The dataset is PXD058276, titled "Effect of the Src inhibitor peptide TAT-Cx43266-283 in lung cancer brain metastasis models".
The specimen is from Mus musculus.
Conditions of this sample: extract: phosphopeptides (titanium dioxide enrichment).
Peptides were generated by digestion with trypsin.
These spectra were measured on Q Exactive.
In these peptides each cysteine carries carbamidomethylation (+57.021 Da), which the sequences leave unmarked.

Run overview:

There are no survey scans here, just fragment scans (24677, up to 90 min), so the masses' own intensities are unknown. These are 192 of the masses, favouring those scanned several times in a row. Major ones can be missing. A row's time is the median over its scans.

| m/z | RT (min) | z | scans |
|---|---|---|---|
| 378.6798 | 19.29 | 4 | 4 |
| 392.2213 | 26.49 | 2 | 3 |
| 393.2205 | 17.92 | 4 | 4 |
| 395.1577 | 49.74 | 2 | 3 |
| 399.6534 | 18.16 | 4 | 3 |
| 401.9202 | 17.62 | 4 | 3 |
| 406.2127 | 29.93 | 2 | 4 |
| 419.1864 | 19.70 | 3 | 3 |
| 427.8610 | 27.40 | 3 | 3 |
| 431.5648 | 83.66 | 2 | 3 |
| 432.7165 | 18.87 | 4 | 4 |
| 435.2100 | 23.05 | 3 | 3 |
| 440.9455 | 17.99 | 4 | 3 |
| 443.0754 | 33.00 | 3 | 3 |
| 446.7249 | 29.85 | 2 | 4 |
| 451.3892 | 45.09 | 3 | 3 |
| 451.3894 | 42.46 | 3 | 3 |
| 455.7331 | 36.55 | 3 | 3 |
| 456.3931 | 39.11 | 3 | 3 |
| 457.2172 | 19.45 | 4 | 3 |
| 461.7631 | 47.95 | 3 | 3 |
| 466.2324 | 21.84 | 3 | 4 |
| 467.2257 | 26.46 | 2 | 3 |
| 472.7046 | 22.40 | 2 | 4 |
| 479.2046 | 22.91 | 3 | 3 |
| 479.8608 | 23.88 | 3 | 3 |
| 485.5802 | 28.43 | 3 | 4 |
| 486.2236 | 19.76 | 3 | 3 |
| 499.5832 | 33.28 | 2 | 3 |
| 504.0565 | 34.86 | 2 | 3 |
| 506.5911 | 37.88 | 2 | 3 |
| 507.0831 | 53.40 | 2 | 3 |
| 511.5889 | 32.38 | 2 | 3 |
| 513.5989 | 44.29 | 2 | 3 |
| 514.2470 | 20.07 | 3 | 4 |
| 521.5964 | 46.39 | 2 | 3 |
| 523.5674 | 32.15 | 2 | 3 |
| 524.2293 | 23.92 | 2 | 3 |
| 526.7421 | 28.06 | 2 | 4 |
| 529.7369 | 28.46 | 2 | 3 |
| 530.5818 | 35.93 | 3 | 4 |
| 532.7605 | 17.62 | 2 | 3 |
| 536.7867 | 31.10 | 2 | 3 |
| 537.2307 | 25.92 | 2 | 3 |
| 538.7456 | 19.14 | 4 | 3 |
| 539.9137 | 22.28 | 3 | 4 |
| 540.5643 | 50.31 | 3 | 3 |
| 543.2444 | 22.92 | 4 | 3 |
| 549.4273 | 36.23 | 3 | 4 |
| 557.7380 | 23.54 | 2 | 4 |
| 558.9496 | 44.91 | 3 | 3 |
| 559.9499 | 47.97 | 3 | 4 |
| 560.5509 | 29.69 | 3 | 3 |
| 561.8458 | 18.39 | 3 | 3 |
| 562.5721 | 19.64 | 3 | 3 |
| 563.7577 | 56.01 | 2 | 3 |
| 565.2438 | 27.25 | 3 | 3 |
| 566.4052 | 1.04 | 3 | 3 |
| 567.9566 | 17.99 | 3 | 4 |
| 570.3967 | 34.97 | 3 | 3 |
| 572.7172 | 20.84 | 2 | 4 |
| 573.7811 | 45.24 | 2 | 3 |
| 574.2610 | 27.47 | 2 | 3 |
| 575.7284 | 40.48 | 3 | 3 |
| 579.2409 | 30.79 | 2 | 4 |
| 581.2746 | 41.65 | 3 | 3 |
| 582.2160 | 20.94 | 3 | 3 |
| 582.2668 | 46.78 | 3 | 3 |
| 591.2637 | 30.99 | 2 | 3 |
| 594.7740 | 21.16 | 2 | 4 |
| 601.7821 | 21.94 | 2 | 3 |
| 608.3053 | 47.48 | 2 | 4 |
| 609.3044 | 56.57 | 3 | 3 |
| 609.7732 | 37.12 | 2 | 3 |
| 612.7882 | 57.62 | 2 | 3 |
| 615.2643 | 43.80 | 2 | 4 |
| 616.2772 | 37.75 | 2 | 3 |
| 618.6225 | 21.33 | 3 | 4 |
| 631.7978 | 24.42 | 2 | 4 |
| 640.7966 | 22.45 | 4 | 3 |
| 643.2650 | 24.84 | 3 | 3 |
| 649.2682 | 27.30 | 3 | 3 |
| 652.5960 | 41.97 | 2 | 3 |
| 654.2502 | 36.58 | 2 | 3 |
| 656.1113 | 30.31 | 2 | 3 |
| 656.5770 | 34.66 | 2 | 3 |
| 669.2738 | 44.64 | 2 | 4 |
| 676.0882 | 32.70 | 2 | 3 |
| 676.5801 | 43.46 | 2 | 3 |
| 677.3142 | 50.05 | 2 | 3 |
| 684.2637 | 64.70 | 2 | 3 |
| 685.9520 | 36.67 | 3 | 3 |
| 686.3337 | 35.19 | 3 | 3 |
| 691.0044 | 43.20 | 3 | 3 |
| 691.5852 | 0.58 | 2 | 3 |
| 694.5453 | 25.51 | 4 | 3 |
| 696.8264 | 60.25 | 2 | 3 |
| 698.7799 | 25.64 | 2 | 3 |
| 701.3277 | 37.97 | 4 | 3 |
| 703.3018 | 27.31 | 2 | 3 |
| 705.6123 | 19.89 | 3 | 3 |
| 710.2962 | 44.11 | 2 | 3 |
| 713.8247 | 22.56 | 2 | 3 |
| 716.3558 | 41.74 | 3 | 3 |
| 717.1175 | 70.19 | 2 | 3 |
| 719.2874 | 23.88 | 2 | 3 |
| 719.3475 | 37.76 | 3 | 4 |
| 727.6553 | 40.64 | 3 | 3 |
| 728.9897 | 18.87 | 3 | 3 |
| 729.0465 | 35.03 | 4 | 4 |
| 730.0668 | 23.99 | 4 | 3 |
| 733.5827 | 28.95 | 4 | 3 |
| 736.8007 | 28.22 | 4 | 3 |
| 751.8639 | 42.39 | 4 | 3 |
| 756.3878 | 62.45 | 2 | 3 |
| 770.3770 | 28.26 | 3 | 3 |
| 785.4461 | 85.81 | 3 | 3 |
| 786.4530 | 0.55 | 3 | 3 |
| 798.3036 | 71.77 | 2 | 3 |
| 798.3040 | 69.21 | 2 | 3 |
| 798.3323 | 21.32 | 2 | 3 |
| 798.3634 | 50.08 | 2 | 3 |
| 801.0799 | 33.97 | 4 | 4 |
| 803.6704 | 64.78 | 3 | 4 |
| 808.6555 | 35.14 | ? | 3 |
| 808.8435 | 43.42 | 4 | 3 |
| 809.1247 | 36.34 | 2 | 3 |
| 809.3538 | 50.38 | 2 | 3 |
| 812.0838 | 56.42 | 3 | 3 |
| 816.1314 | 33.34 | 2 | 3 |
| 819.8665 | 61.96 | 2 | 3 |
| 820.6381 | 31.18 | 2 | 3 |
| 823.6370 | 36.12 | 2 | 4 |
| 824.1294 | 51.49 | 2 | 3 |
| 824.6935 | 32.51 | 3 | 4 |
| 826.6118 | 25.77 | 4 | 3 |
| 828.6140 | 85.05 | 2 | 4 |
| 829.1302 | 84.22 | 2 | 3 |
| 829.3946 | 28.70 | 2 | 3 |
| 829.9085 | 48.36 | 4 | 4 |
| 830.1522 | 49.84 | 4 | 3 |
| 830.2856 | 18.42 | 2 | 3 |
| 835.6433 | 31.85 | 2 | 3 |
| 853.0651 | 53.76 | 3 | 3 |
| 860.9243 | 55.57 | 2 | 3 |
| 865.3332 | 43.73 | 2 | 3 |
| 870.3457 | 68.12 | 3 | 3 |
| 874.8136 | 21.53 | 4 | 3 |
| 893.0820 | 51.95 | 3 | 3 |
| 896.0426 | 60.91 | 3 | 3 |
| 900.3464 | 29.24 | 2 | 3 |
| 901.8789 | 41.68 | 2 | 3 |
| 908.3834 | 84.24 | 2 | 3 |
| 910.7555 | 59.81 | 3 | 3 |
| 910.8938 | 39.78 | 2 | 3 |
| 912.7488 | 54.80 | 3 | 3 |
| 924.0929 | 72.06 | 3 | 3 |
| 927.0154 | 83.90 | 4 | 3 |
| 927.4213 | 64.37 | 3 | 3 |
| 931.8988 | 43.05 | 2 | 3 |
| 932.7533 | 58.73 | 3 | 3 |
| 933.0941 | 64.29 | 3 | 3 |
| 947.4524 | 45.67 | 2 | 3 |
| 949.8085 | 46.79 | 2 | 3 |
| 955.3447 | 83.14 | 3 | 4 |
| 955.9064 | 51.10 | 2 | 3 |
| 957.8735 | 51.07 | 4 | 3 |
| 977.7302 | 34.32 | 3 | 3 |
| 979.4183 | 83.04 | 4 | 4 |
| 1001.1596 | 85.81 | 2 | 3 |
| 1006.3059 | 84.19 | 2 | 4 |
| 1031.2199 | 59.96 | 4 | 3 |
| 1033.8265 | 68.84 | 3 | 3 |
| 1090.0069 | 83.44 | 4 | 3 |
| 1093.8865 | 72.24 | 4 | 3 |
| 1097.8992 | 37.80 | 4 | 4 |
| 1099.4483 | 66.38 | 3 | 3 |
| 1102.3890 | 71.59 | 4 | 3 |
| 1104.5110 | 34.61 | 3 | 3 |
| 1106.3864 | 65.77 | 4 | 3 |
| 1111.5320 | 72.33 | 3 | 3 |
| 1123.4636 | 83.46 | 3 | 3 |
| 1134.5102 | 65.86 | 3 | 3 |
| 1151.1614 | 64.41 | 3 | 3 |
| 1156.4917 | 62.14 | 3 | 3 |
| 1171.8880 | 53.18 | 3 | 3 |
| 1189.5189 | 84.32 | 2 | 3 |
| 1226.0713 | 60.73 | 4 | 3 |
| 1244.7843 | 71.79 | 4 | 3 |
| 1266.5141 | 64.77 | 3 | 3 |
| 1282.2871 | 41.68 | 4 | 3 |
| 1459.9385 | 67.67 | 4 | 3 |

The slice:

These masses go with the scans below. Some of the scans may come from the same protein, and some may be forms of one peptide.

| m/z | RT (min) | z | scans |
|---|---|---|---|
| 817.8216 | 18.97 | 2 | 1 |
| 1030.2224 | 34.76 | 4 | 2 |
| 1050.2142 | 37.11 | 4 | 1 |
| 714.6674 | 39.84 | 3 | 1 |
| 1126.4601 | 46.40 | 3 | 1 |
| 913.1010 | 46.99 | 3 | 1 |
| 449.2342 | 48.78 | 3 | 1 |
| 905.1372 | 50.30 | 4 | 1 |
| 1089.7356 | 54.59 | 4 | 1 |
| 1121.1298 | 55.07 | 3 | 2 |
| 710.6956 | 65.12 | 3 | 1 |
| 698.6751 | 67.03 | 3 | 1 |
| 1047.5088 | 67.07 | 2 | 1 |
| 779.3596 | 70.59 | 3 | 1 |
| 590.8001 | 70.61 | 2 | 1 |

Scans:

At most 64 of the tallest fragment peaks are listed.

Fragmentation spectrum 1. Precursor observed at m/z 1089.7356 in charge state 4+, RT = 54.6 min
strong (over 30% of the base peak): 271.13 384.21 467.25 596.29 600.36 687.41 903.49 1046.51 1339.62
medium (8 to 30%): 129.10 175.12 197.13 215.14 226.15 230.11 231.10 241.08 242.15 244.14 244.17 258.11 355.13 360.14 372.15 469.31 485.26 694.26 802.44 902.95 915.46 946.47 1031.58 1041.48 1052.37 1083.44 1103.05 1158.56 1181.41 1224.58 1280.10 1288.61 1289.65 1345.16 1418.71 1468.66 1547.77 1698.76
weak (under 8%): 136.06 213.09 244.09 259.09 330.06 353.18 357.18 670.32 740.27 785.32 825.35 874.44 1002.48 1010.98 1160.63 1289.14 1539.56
Explained peaks: y1 (175.12) | y6 (687.41) | y7 (802.44) | y8 (903.49) | y9 (1031.58) | y10 (1160.63) | y11 (1289.65) | y12 (1418.71) | y13 (1547.77) | y15^2+ (874.44) | y16^2+ (902.95) | y17^2+ (946.47) | y18^2+ (1010.98) | y19^2+ (1046.51) | y20^2+ (1103.05) | y22^2+ (1224.58) | y23^2+ (1288.61) | y24^2+ (1345.16) | b2 (244.14) | b6 (694.26) | b10 (1052.37) | b11 (1181.41) | b14 (1539.56) | y18-NH3^2+ (1002.48) | y21-NH3^2+ (1158.56) | y23-NH3^2+ (1280.10) | b4-H3PO4 (384.21) | b6-H3PO4 (596.29) | b9-H3PO4 (825.35) | b11-H3PO4 (1083.44) | b15-H3PO4^2+ (785.32) | TL-H2O internal (197.13) | PD internal (213.09) | TL internal (215.14) | TQ internal (230.11) | ET internal (231.10) | EE-H2O internal (241.08) | QL internal (242.15) | QD internal (244.09) | QE internal (258.11) | EE internal (259.09) | LQD internal (357.18) | EET internal (360.14) | QDQ internal (372.15)
Best candidate: SRS(ph)APDGGDEETQEQLQDQIAESGSIEEEEKTDNATLLR (95%)

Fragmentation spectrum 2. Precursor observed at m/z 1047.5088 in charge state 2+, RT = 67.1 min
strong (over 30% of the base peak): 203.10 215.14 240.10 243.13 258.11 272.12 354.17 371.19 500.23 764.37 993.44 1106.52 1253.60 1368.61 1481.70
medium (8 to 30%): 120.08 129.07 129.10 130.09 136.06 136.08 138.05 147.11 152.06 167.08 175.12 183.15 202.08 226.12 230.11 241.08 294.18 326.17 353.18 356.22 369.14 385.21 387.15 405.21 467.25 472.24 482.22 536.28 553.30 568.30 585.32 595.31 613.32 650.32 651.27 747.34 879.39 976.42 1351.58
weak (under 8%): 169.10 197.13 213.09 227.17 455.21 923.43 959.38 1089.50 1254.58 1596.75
Explained peaks: y1 (147.11) | y2 (294.18) | y4 (536.28) | y5 (650.32) | y6 (764.37) | y7 (879.39) | y8 (993.44) | y9 (1106.52) | y10 (1253.60) | y11 (1368.61) | y12 (1481.70) | b2 (243.13) | b3 (371.19) | b4 (500.23) | b5 (613.32) | y1-H2O (129.10) | y1-NH3 (130.09) | y3-NH3 (405.21) | y6-NH3 (747.34) | y8-NH3 (976.42) | y9-NH3 (1089.50) | y11-NH3 (1351.58) | b3-H2O (353.18) | b3-NH3 (354.17) | b4-H2O (482.22) | b5-H2O (595.31) | a2 (215.14) | a4 (472.24) | a5 (585.32) | IL internal (227.17) | EQ-CO internal (230.11) | EQ-H2O internal (240.10) | EQ internal (258.11) | EIL internal (356.22) | EQE-H2O internal (369.14) | EQE internal (387.15) | immonium F (120.08)
Best candidate: LEQEILDFINDNNNQFK (99%)

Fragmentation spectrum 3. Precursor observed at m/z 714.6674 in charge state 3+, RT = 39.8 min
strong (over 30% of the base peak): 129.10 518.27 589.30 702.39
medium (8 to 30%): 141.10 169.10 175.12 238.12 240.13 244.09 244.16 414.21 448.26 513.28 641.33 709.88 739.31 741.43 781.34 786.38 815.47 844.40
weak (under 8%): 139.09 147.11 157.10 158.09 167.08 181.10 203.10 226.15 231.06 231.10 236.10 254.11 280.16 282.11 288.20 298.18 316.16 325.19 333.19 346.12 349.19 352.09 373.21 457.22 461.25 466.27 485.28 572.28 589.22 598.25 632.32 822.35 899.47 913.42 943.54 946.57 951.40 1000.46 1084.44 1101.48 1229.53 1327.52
Explained peaks: y1 (175.12) | y3 (333.19) | y4 (461.25) | y5 (518.27) | y6 (589.30) | y7 (702.39) | y8 (815.47) | y9 (943.54) | b6 (739.31) | b9 (1084.44) | b11 (1327.52) | y1-NH3 (158.09) | y3-NH3 (316.16) | y6-NH3 (572.28) | b4-H3PO4 (414.21) | b5-H3PO4 (513.28) | b6-H3PO4 (641.33) | b7-H2O (822.35) | b8-H2O (951.40) | b10-H3PO4 (1101.48) | b11-H3PO4 (1229.53) | TE-CO internal (203.10) | DD internal (231.06) | TE internal (231.10) | DQ internal (244.09) | TED internal (346.12)
Best candidate: SRTS(ph)VQTEDDQLIAGQSAR (55%); alternatively S(ph)RTSVQTEDDQLIAGQSAR (20%); alternatively SRT(ph)SVQTEDDQLIAGQSAR (20%)

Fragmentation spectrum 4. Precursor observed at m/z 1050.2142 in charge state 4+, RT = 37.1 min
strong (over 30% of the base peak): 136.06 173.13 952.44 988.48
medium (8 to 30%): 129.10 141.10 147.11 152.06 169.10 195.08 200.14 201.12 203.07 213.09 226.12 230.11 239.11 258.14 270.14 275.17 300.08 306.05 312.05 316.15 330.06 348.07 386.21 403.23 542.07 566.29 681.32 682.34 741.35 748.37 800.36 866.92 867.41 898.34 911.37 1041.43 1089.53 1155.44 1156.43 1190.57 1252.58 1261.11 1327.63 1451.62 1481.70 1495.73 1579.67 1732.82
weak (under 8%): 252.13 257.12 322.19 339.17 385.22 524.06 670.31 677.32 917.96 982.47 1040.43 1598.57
Explained peaks: y9 (988.48) | y10 (1089.53) | y11 (1190.57) | y12 (1327.63) | y14 (1495.73) | y14^2+ (748.37) | b2 (230.11) | b7 (898.34) | b12 (1451.62) | b13 (1579.67) | y17-H3PO4 (1732.82) | y17-H3PO4^2+ (866.92) | y25-H3PO4^2+ (1261.11) | b2-NH3 (213.09) | b7-H3PO4 (800.36) | b12-H3PO4^2+ (677.32) | b13-H3PO4 (1481.70) | b13-H3PO4^2+ (741.35) | PAT-H2O internal (252.13) | PAT internal (270.14) | PQTQNT internal (670.31) | y17-H3PO4^2+ M+1 (867.41)
Best candidate: TQS(ph)EESRPQSLQQPATSTTETPAS(ph)PAHTTPQTQNTSGR (35%); alternatively TQSEES(ph)RPQSLQQPATSTTETPAS(ph)PAHTTPQTQNTSGR (30%); alternatively TQSEESRPQS(ph)LQQPATSTTETPAS(ph)PAHTTPQTQNTSGR (10%); alternatively anything else (25%)

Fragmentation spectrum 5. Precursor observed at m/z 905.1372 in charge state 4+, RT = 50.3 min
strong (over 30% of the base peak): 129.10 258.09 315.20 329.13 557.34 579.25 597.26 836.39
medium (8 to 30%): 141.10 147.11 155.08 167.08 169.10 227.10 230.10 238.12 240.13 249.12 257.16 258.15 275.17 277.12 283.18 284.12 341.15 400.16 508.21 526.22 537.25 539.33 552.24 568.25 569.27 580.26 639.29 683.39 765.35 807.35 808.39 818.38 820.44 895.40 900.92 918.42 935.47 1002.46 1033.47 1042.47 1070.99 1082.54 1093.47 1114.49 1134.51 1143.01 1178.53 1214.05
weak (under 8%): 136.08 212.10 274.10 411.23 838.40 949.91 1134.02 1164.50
Explained peaks: y1 (147.11) | y2 (275.17) | y5 (557.34) | y8 (918.42) | y16^2+ (949.91) | b3 (212.10) | b4 (341.15) | b8 (597.26) | b10 (765.35) | b11 (836.39) | b13 (1093.47) | b14 (1164.50) | y1-H2O (129.10) | y2-H2O (257.16) | y2-NH3 (258.15) | y7-H3PO4 (683.39) | y8-H3PO4 (820.44) | y9-H3PO4 (935.47) | y10-H3PO4 (1082.54) | y16-H3PO4^2+ (900.92) | y19-H3PO4^2+ (1042.47) | y20-H3PO4^2+ (1070.99) | y21-H3PO4^2+ (1114.49) | y22-H3PO4^2+ (1143.01) | y23-H3PO4^2+ (1178.53) | y24-H3PO4^2+ (1214.05) | b7-H2O (508.21) | b8-H2O (579.25) | b11-H2O (818.38) | a8 (569.27) | AP-CO internal (141.10) | GP internal (155.08) | AP internal (169.10) | PE internal (227.10) | PC-CO internal (230.10) | AAP internal (240.13) | PC internal (258.09) | PGK internal (283.18) | GPE internal (284.12) | APC internal (329.13) | FDH internal (400.16) | PGKQ internal (411.23) | PAAPCA internal (568.25)
Best candidate: GGPEGGAAPAAPCAAGSGPADTEMEEVFDHGS(ph)PGKQK (99%)

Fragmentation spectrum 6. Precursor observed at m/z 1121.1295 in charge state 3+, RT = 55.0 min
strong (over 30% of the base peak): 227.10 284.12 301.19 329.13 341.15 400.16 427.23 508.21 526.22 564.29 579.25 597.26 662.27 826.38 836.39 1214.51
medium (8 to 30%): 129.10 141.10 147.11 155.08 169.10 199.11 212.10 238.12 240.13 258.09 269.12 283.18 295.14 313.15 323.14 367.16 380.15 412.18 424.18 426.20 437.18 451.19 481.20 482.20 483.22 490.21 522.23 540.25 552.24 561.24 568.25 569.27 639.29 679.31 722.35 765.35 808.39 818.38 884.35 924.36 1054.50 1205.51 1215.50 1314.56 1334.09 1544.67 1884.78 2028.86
Against scan 5, this peptide measures about 256.15 Da lighter. Shared peaks include that scan's b3, b4, b8, b10, b11 and y1. Shifted by that mass: that scan's y5 to 301.19 (y3 here), y8 to 662.27 (y6 here).
Explained peaks: y1 (147.11) | y3 (301.19) | y6 (662.27) | y8 (924.36) | b3 (212.10) | b4 (341.15) | b7 (526.22) | b8 (597.26) | b10 (765.35) | b11 (836.39) | y1-H2O (129.10) | y3-H2O (283.18) | y5-H3PO4 (427.23) | y6-H3PO4 (564.29) | y7-H3PO4 (679.31) | y8-H3PO4 (826.38) | y10-H3PO4 (1054.50) | y14-H3PO4 (1544.67) | y20-H3PO4 (2028.86) | y24-H3PO4^2+ (1214.51) | b4-H2O (323.14) | b5-H2O (380.15) | b6-H2O (437.18) | b7-H2O (508.21) | b8-H2O (579.25) | b11-H2O (818.38) | a4 (313.15) | a8 (569.27) | AP-CO internal (141.10) | GP internal (155.08) | AP internal (169.10) | PE-CO internal (199.11) | PE internal (227.10) | AAP internal (240.13) | PC internal (258.09) | GPE internal (284.12) | APC internal (329.13) | AAPC internal (400.16) | PEGGA internal (412.18) | PEGGAA internal (483.22) | PAAPCA internal (568.25)
Best candidate: GGPEGGAAPAAPCAAGSGPADTEMEEVFDHGS(ph)PGK (99%)

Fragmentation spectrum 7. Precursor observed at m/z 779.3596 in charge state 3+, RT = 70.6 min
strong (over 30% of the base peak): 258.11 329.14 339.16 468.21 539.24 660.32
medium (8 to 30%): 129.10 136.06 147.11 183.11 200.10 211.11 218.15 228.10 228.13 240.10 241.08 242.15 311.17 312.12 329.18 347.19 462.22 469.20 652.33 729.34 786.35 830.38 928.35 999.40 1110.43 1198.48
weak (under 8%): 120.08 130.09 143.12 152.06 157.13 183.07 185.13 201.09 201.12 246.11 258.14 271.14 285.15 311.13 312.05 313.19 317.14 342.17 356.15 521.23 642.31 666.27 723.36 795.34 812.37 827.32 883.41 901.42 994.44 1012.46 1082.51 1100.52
Explained peaks: y1 (147.11) | y2 (218.15) | y3 (347.19) | y4 (462.22) | y6 (660.32) | y7 (827.32) | y8 (928.35) | y9 (999.40) | y11 (1198.48) | b2 (211.11) | b3 (339.16) | b4 (468.21) | b5 (539.24) | b6 (652.33) | b7 (723.36) | y1-H2O (129.10) | y1-NH3 (130.09) | y2-NH3 (201.12) | y3-H2O (329.18) | y6-H2O (642.31) | y7-H3PO4 (729.34) | y8-H3PO4 (830.38) | y9-H3PO4 (901.42) | y10-NH3 (1110.43) | y11-H3PO4 (1100.52) | b5-H2O (521.23) | a2 (183.11) | a3 (311.17) | AI-CO internal (157.13) | EA-H2O internal (183.07) | AI internal (185.13) | AQ internal (200.10) | EA internal (201.09) | SSA-H2O internal (228.10) | VQ internal (228.13) | QE-H2O internal (240.10) | IAG internal (242.15) | SSA internal (246.11) | QE internal (258.11) | GIS internal (258.14) | AAQ internal (271.14) | QEA-H2O internal (311.13) | AIAG internal (313.19) | SSAA internal (317.14) | QEA internal (329.14) | AAQA internal (342.17)
Best candidate: (pyro)-QVQEAIAGISSAAQATS(ph)PTDEAK (99%)

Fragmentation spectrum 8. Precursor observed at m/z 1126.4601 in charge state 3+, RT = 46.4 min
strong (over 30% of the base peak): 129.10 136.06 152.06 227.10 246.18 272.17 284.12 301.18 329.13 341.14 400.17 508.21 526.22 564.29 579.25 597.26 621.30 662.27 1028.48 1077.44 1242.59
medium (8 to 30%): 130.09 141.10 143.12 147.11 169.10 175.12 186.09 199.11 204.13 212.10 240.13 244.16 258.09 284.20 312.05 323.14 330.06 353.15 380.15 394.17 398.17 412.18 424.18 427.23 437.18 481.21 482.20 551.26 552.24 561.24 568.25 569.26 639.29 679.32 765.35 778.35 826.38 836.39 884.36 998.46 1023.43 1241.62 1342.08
Against scan 6, this peptide measures about 15.99 Da heavier. The peaks in common include that scan's b3, b4, b8, b10, b11, y1, y3 and y6.
Explained peaks: y1 (147.11) | y2 (204.13) | y3 (301.18) | y6 (662.27) | y9 (1023.43) | b3 (212.10) | b4 (341.14) | b5 (398.17) | b8 (597.26) | b10 (765.35) | b11 (836.39) | y1-H2O (129.10) | y1-NH3 (130.09) | y5-H3PO4 (427.23) | y6-H3PO4 (564.29) | y8-H3PO4 (826.38) | y27-H3PO4^2+ (1342.08) | b4-H2O (323.14) | b5-H2O (380.15) | b6-H2O (437.18) | b7-H2O (508.21) | b8-H2O (579.25) | AP-CO internal (141.10) | AP internal (169.10) | GGA internal (186.09) | PE-CO internal (199.11) | PE internal (227.10) | AAP internal (240.13) | PC internal (258.09) | GPE internal (284.12) | APC internal (329.13) | AAPC internal (400.17) | PEGGA internal (412.18)
Best candidate: GGPEGGAAPAAPCAAGSGPADTEM(ox)EEVFDHGS(ph)PGK (90%)

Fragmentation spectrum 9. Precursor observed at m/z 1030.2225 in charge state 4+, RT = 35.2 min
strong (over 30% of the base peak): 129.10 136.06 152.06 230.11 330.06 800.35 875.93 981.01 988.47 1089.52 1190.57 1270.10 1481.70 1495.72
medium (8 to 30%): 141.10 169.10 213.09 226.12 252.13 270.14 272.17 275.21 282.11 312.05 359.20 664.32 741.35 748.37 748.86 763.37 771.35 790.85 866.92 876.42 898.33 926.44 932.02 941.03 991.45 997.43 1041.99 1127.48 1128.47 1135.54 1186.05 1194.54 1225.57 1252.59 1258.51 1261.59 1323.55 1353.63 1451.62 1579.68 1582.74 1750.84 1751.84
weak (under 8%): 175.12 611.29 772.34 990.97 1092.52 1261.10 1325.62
Explained peaks: y1 (175.12) | y7 (763.37) | y9 (988.47) | y10 (1089.52) | y11 (1190.57) | y12^2+ (664.32) | y14 (1495.72) | y14^2+ (748.37) | y15 (1582.74) | y17 (1750.84) | y17^2+ (875.93) | y18^2+ (926.44) | y19^2+ (990.97) | y22^2+ (1135.54) | y23^2+ (1186.05) | y25^2+ (1270.10) | b2 (230.11) | b7 (898.33) | b11 (1323.55) | b12 (1451.62) | b13 (1579.68) | y17-H2O^2+ (866.92) | y25-H2O^2+ (1261.10) | y25-NH3^2+ (1261.59) | y26-NH3^2+ (1325.62) | b2-NH3 (213.09) | b7-H3PO4 (800.35) | b11-H3PO4 (1225.57) | b12-H3PO4 (1353.63) | b13-H3PO4 (1481.70) | b13-H3PO4^2+ (741.35) | PA-CO internal (141.10) | PA internal (169.10) | PQ internal (226.12) | PAT-H2O internal (252.13) | PAT internal (270.14) | y17 M+1 (1751.84)
Best candidate: TQS(ph)EESRPQSLQQPATSTTETPASPAHTTPQTQNTSGR (55%); alternatively TQSEES(ph)RPQSLQQPATSTTETPASPAHTTPQTQNTSGR (35%)

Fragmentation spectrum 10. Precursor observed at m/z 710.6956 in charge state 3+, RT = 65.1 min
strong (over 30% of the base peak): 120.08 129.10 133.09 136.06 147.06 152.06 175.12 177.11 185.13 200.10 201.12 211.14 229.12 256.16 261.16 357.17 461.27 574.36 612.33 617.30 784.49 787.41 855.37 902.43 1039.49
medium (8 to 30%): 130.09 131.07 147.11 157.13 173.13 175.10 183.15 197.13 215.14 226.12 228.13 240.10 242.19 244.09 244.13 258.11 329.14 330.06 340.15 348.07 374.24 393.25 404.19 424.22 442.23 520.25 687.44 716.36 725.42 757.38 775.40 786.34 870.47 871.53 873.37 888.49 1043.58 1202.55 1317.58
Explained peaks: y1 (147.11) | y2 (261.16) | y3 (374.24) | y4 (461.27) | y5 (574.36) | y6 (687.44) | y7 (784.49) | y8 (871.53) | y10 (1043.58) | b2 (242.19) | b6 (786.34) | b7 (873.37) | y1-H2O (129.10) | y1-NH3 (130.09) | y2-NH3 (244.13) | b7-H3PO4 (775.40) | b7-H2O (855.37) | b8-H3PO4 (888.49) | immonium F (120.08)
Best candidate: KLS(ph)FTESLTGDSPLLSLNK (75%); alternatively KLSFT(ph)ESLTGDSPLLSLNK (20%)

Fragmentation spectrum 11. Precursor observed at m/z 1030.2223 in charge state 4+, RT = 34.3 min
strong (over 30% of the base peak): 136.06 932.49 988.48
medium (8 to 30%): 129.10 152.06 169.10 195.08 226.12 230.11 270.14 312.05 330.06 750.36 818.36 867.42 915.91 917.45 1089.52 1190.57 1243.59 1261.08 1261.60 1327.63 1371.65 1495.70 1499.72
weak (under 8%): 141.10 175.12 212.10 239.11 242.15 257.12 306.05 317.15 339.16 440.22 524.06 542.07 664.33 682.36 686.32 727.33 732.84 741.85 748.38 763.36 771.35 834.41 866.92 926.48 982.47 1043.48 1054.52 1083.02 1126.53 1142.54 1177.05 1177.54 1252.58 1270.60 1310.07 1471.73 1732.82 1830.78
Explained peaks: y1 (175.12) | y7 (763.36) | y9 (988.48) | y10 (1089.52) | y11 (1190.57) | y12 (1327.63) | y12^2+ (664.33) | y14 (1495.70) | y14^2+ (748.38) | y17^2+ (915.91) | y25^2+ (1310.07) | b2 (230.11) | b3 (317.15) | b7 (818.36) | b9 (1043.48) | b11 (1243.59) | b12 (1371.65) | b12^2+ (686.32) | b13 (1499.72) | b13^2+ (750.36) | b15^2+ (834.41) | y17-H3PO4 (1732.82) | y17-H3PO4^2+ (866.92) | y18-H3PO4^2+ (917.45) | y21-H3PO4^2+ (1083.02) | y22-H3PO4^2+ (1126.53) | y23-H3PO4^2+ (1177.05) | y24-H2O^2+ (1252.58) | y25-H3PO4^2+ (1261.08) | b2-H2O (212.10) | b13-NH3^2+ (741.85) | PA-CO internal (141.10) | PA internal (169.10) | PQ internal (226.12) | HT internal (239.11) | LQ internal (242.15) | QQ internal (257.12) | PAT internal (270.14) | y17-H3PO4^2+ M+1 (867.42)
Best candidate: TQSEESRPQSLQQPATSTTETPAS(ph)PAHTTPQTQNTSGR (98%)

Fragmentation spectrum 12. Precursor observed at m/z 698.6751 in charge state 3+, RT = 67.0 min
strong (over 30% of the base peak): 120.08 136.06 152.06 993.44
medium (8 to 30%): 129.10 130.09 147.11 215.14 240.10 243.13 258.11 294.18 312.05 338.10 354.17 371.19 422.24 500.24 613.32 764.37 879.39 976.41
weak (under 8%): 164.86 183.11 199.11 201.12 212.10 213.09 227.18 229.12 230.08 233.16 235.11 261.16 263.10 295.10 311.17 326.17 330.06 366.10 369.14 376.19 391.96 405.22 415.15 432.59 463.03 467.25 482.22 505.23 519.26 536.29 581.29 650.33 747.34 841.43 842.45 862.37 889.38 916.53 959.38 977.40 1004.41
Same neutral mass as scan 2, in a different charge state and at about the same time. Shared peaks include that scan's b5, y1, y2, y4, y5, y6, y7 and y8.
Explained peaks: y1 (147.11) | y2 (294.18) | y3 (422.24) | y4 (536.29) | y5 (650.33) | y6 (764.37) | y7 (879.39) | y8 (993.44) | b2 (243.13) | b3 (371.19) | b4 (500.24) | b5 (613.32) | b7 (841.43) | y1-H2O (129.10) | y1-NH3 (130.09) | y3-NH3 (405.22) | y4-NH3 (519.26) | y6-NH3 (747.34) | y7-NH3 (862.37) | y8-NH3 (976.41) | b3-NH3 (354.17) | b4-H2O (482.22) | a2 (215.14) | LD-CO internal (201.12) | IL internal (227.18) | LD internal (229.12) | ND internal (230.08) | FI-CO internal (233.16) | DF-CO internal (235.11) | EQ-H2O internal (240.10) | EQ internal (258.11) | FI internal (261.16) | DF internal (263.10) | LDF internal (376.19) | immonium F (120.08)
Best candidate: LEQEILDFINDNNNQFK (99%)

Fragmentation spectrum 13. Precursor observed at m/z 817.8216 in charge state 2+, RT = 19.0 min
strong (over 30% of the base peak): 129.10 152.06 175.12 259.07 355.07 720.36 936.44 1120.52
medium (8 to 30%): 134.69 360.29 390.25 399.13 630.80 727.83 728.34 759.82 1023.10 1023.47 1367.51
Explained peaks: y1 (175.12) | y3 (390.25) | y6 (720.36) | y8 (936.44) | y9 (1023.47) | y10 (1120.52) | y12-H3PO4^2+ (630.80) | b2-H2O (259.07)
Best candidate: EM(ox)AS(ph)PSSESNESKR (99%)

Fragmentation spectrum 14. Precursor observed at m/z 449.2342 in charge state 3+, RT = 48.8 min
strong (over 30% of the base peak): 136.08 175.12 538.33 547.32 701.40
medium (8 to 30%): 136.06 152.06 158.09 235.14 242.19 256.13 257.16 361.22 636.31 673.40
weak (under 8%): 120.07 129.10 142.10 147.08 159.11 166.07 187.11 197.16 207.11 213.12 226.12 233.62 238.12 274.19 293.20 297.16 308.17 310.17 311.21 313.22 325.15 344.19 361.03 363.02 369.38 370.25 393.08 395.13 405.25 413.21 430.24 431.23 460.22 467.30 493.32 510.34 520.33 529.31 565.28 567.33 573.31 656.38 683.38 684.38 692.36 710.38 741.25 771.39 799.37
Explained peaks: y1 (175.12) | y2 (274.19) | y3 (361.22) | y5 (547.32) | y6 (710.38) | b2 (242.19) | b5 (565.28) | b6 (636.31) | b7 (799.37) | y1-NH3 (158.09) | y2-NH3 (257.16) | y3-NH3 (344.19) | y4-H2O (430.24) | y4-NH3 (431.23) | y5-H2O (529.31) | y6-H2O (692.36) | b3-H3PO4 (311.21) | b5-H3PO4 (467.30) | b6-H3PO4 (538.33) | b7-H3PO4 (701.40) | VS-CO internal (159.11) | VS internal (187.11) | S(ph)VGA internal (395.13) | immonium Y (136.08)
Best candidate: KLS(ph)VGAYVSSVR (99%)

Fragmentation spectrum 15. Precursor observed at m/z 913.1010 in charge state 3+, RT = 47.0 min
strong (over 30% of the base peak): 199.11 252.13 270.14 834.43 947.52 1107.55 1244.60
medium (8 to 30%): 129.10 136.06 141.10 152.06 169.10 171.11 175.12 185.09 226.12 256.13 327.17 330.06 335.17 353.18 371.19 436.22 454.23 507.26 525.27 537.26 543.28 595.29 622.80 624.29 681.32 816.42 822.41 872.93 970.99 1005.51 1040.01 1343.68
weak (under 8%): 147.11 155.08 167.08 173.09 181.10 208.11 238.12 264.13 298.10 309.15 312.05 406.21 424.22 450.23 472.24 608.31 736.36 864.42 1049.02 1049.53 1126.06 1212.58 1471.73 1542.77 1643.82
Explained peaks: y1 (175.12) | y4 (450.23) | y5 (537.26) | y6 (624.29) | y8 (834.43) | y9 (947.52) | y10 (1107.55) | y11 (1244.60) | y11^2+ (622.80) | y12 (1343.68) | y13 (1471.73) | y13^2+ (736.36) | y14 (1542.77) | y15 (1643.82) | y15^2+ (822.41) | y16^2+ (872.93) | y18^2+ (970.99) | b2 (199.11) | b3 (270.14) | b4 (371.19) | b5 (472.24) | b6 (543.28) | y8-H2O (816.42) | y16-NH3^2+ (864.42) | y19-H3PO4^2+ (1005.51) | y20-H3PO4^2+ (1049.02) | b2-H2O (181.10) | b3-H2O (252.13) | b4-H2O (353.18) | b5-H2O (454.23) | b6-H2O (525.27) | a2 (171.11) | PA-CO internal (141.10) | AT-H2O internal (155.08) | PA internal (169.10) | AT internal (173.09) | HC internal (298.10) | y20-H3PO4^2+ M+1 (1049.53)
Best candidate: TPATTASS(ph)PVTTAQVHCLPLSSSSTR (98%)

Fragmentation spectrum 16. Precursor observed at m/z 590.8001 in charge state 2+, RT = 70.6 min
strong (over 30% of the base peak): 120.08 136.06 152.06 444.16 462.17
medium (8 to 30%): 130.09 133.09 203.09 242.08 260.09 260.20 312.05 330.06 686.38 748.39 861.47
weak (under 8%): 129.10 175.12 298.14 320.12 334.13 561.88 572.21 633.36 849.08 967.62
Explained peaks: y2 (260.20) | y5 (633.36) | y6 (748.39) | y7 (861.47) | b3 (320.12) | y1-H2O (129.10) | y1-NH3 (130.09) | immonium F (120.08)
Best candidate: DGFIDLMELK (90%)

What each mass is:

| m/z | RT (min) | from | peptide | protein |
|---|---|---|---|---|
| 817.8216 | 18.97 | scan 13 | EM(ox)AS(ph)PSSESNESKR | Sec23ip |
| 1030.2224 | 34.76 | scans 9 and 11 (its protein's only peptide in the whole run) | TQSEESRPQSLQQPATSTTETPAS(ph)PAHTTPQTQNTSGR | Atf2 (rests on one peptide) |
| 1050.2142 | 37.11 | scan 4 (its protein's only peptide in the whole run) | TQS(ph)EESRPQSLQQPATSTTETPAS(ph)PAHTTPQTQNTSGR (only a guess) | Atf2, if the peptide is right (rests on one peptide) |
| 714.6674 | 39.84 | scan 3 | SRTS(ph)VQTEDDQLIAGQSAR (site uncertain) | Ctnna2 (or a close relative) |
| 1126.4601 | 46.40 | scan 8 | GGPEGGAAPAAPCAAGSGPADTEM(ox)EEVFDHGS(ph)PGK | Smarca5 |
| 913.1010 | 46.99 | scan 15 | TPATTASS(ph)PVTTAQVHCLPLSSSSTR | Nfkb1 |
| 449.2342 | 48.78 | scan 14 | KLS(ph)VGAYVSSVR | Sec23ip |
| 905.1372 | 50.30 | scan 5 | GGPEGGAAPAAPCAAGSGPADTEMEEVFDHGS(ph)PGKQK | Smarca5 |
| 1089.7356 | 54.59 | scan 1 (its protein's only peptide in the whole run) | SRS(ph)APDGGDEETQEQLQDQIAESGSIEEEEKTDNATLLR | Wdfy3 (rests on one peptide) |
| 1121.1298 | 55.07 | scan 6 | GGPEGGAAPAAPCAAGSGPADTEMEEVFDHGS(ph)PGK | Smarca5 |
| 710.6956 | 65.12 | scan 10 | KLS(ph)FTESLTGDSPLLSLNK (site uncertain) | Nfkb1 |
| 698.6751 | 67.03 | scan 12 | LEQEILDFINDNNNQFK | R3hdm2 |
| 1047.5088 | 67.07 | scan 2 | LEQEILDFINDNNNQFK | R3hdm2 |
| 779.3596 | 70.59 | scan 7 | (pyro)-QVQEAIAGISSAAQATS(ph)PTDEAK | Ctnna2 |
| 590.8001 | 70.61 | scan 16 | DGFIDLMELK | Efhd2 (or a close relative) |

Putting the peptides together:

- Scans 3 and 7: 2 peptides of Catenin alpha-2 (Ctnna2, Q61301). These scans cover residues 246-268 and 651-669 of its 953 residues. 1 of the peptides could also come from a close relative.
- Scans 5, 6 and 8: 2 peptides of SWI/SNF-related matrix-associated actin-dependent regulator of chromatin subfamily A member 5 (Smarca5, Q91ZW3). These scans cover residues 34-70 of its 1051 residues.
- Scans 10 and 15: 2 peptides of Nuclear factor NF-kappa-B p105 subunit (Nfkb1, P25799). These scans cover residues 890-915 and 938-956 of its 971 residues.
- Scans 13 and 14: 2 peptides of SEC23-interacting protein (Sec23ip, Q6NZC7). These scans cover residues 732-757 of its 998 residues.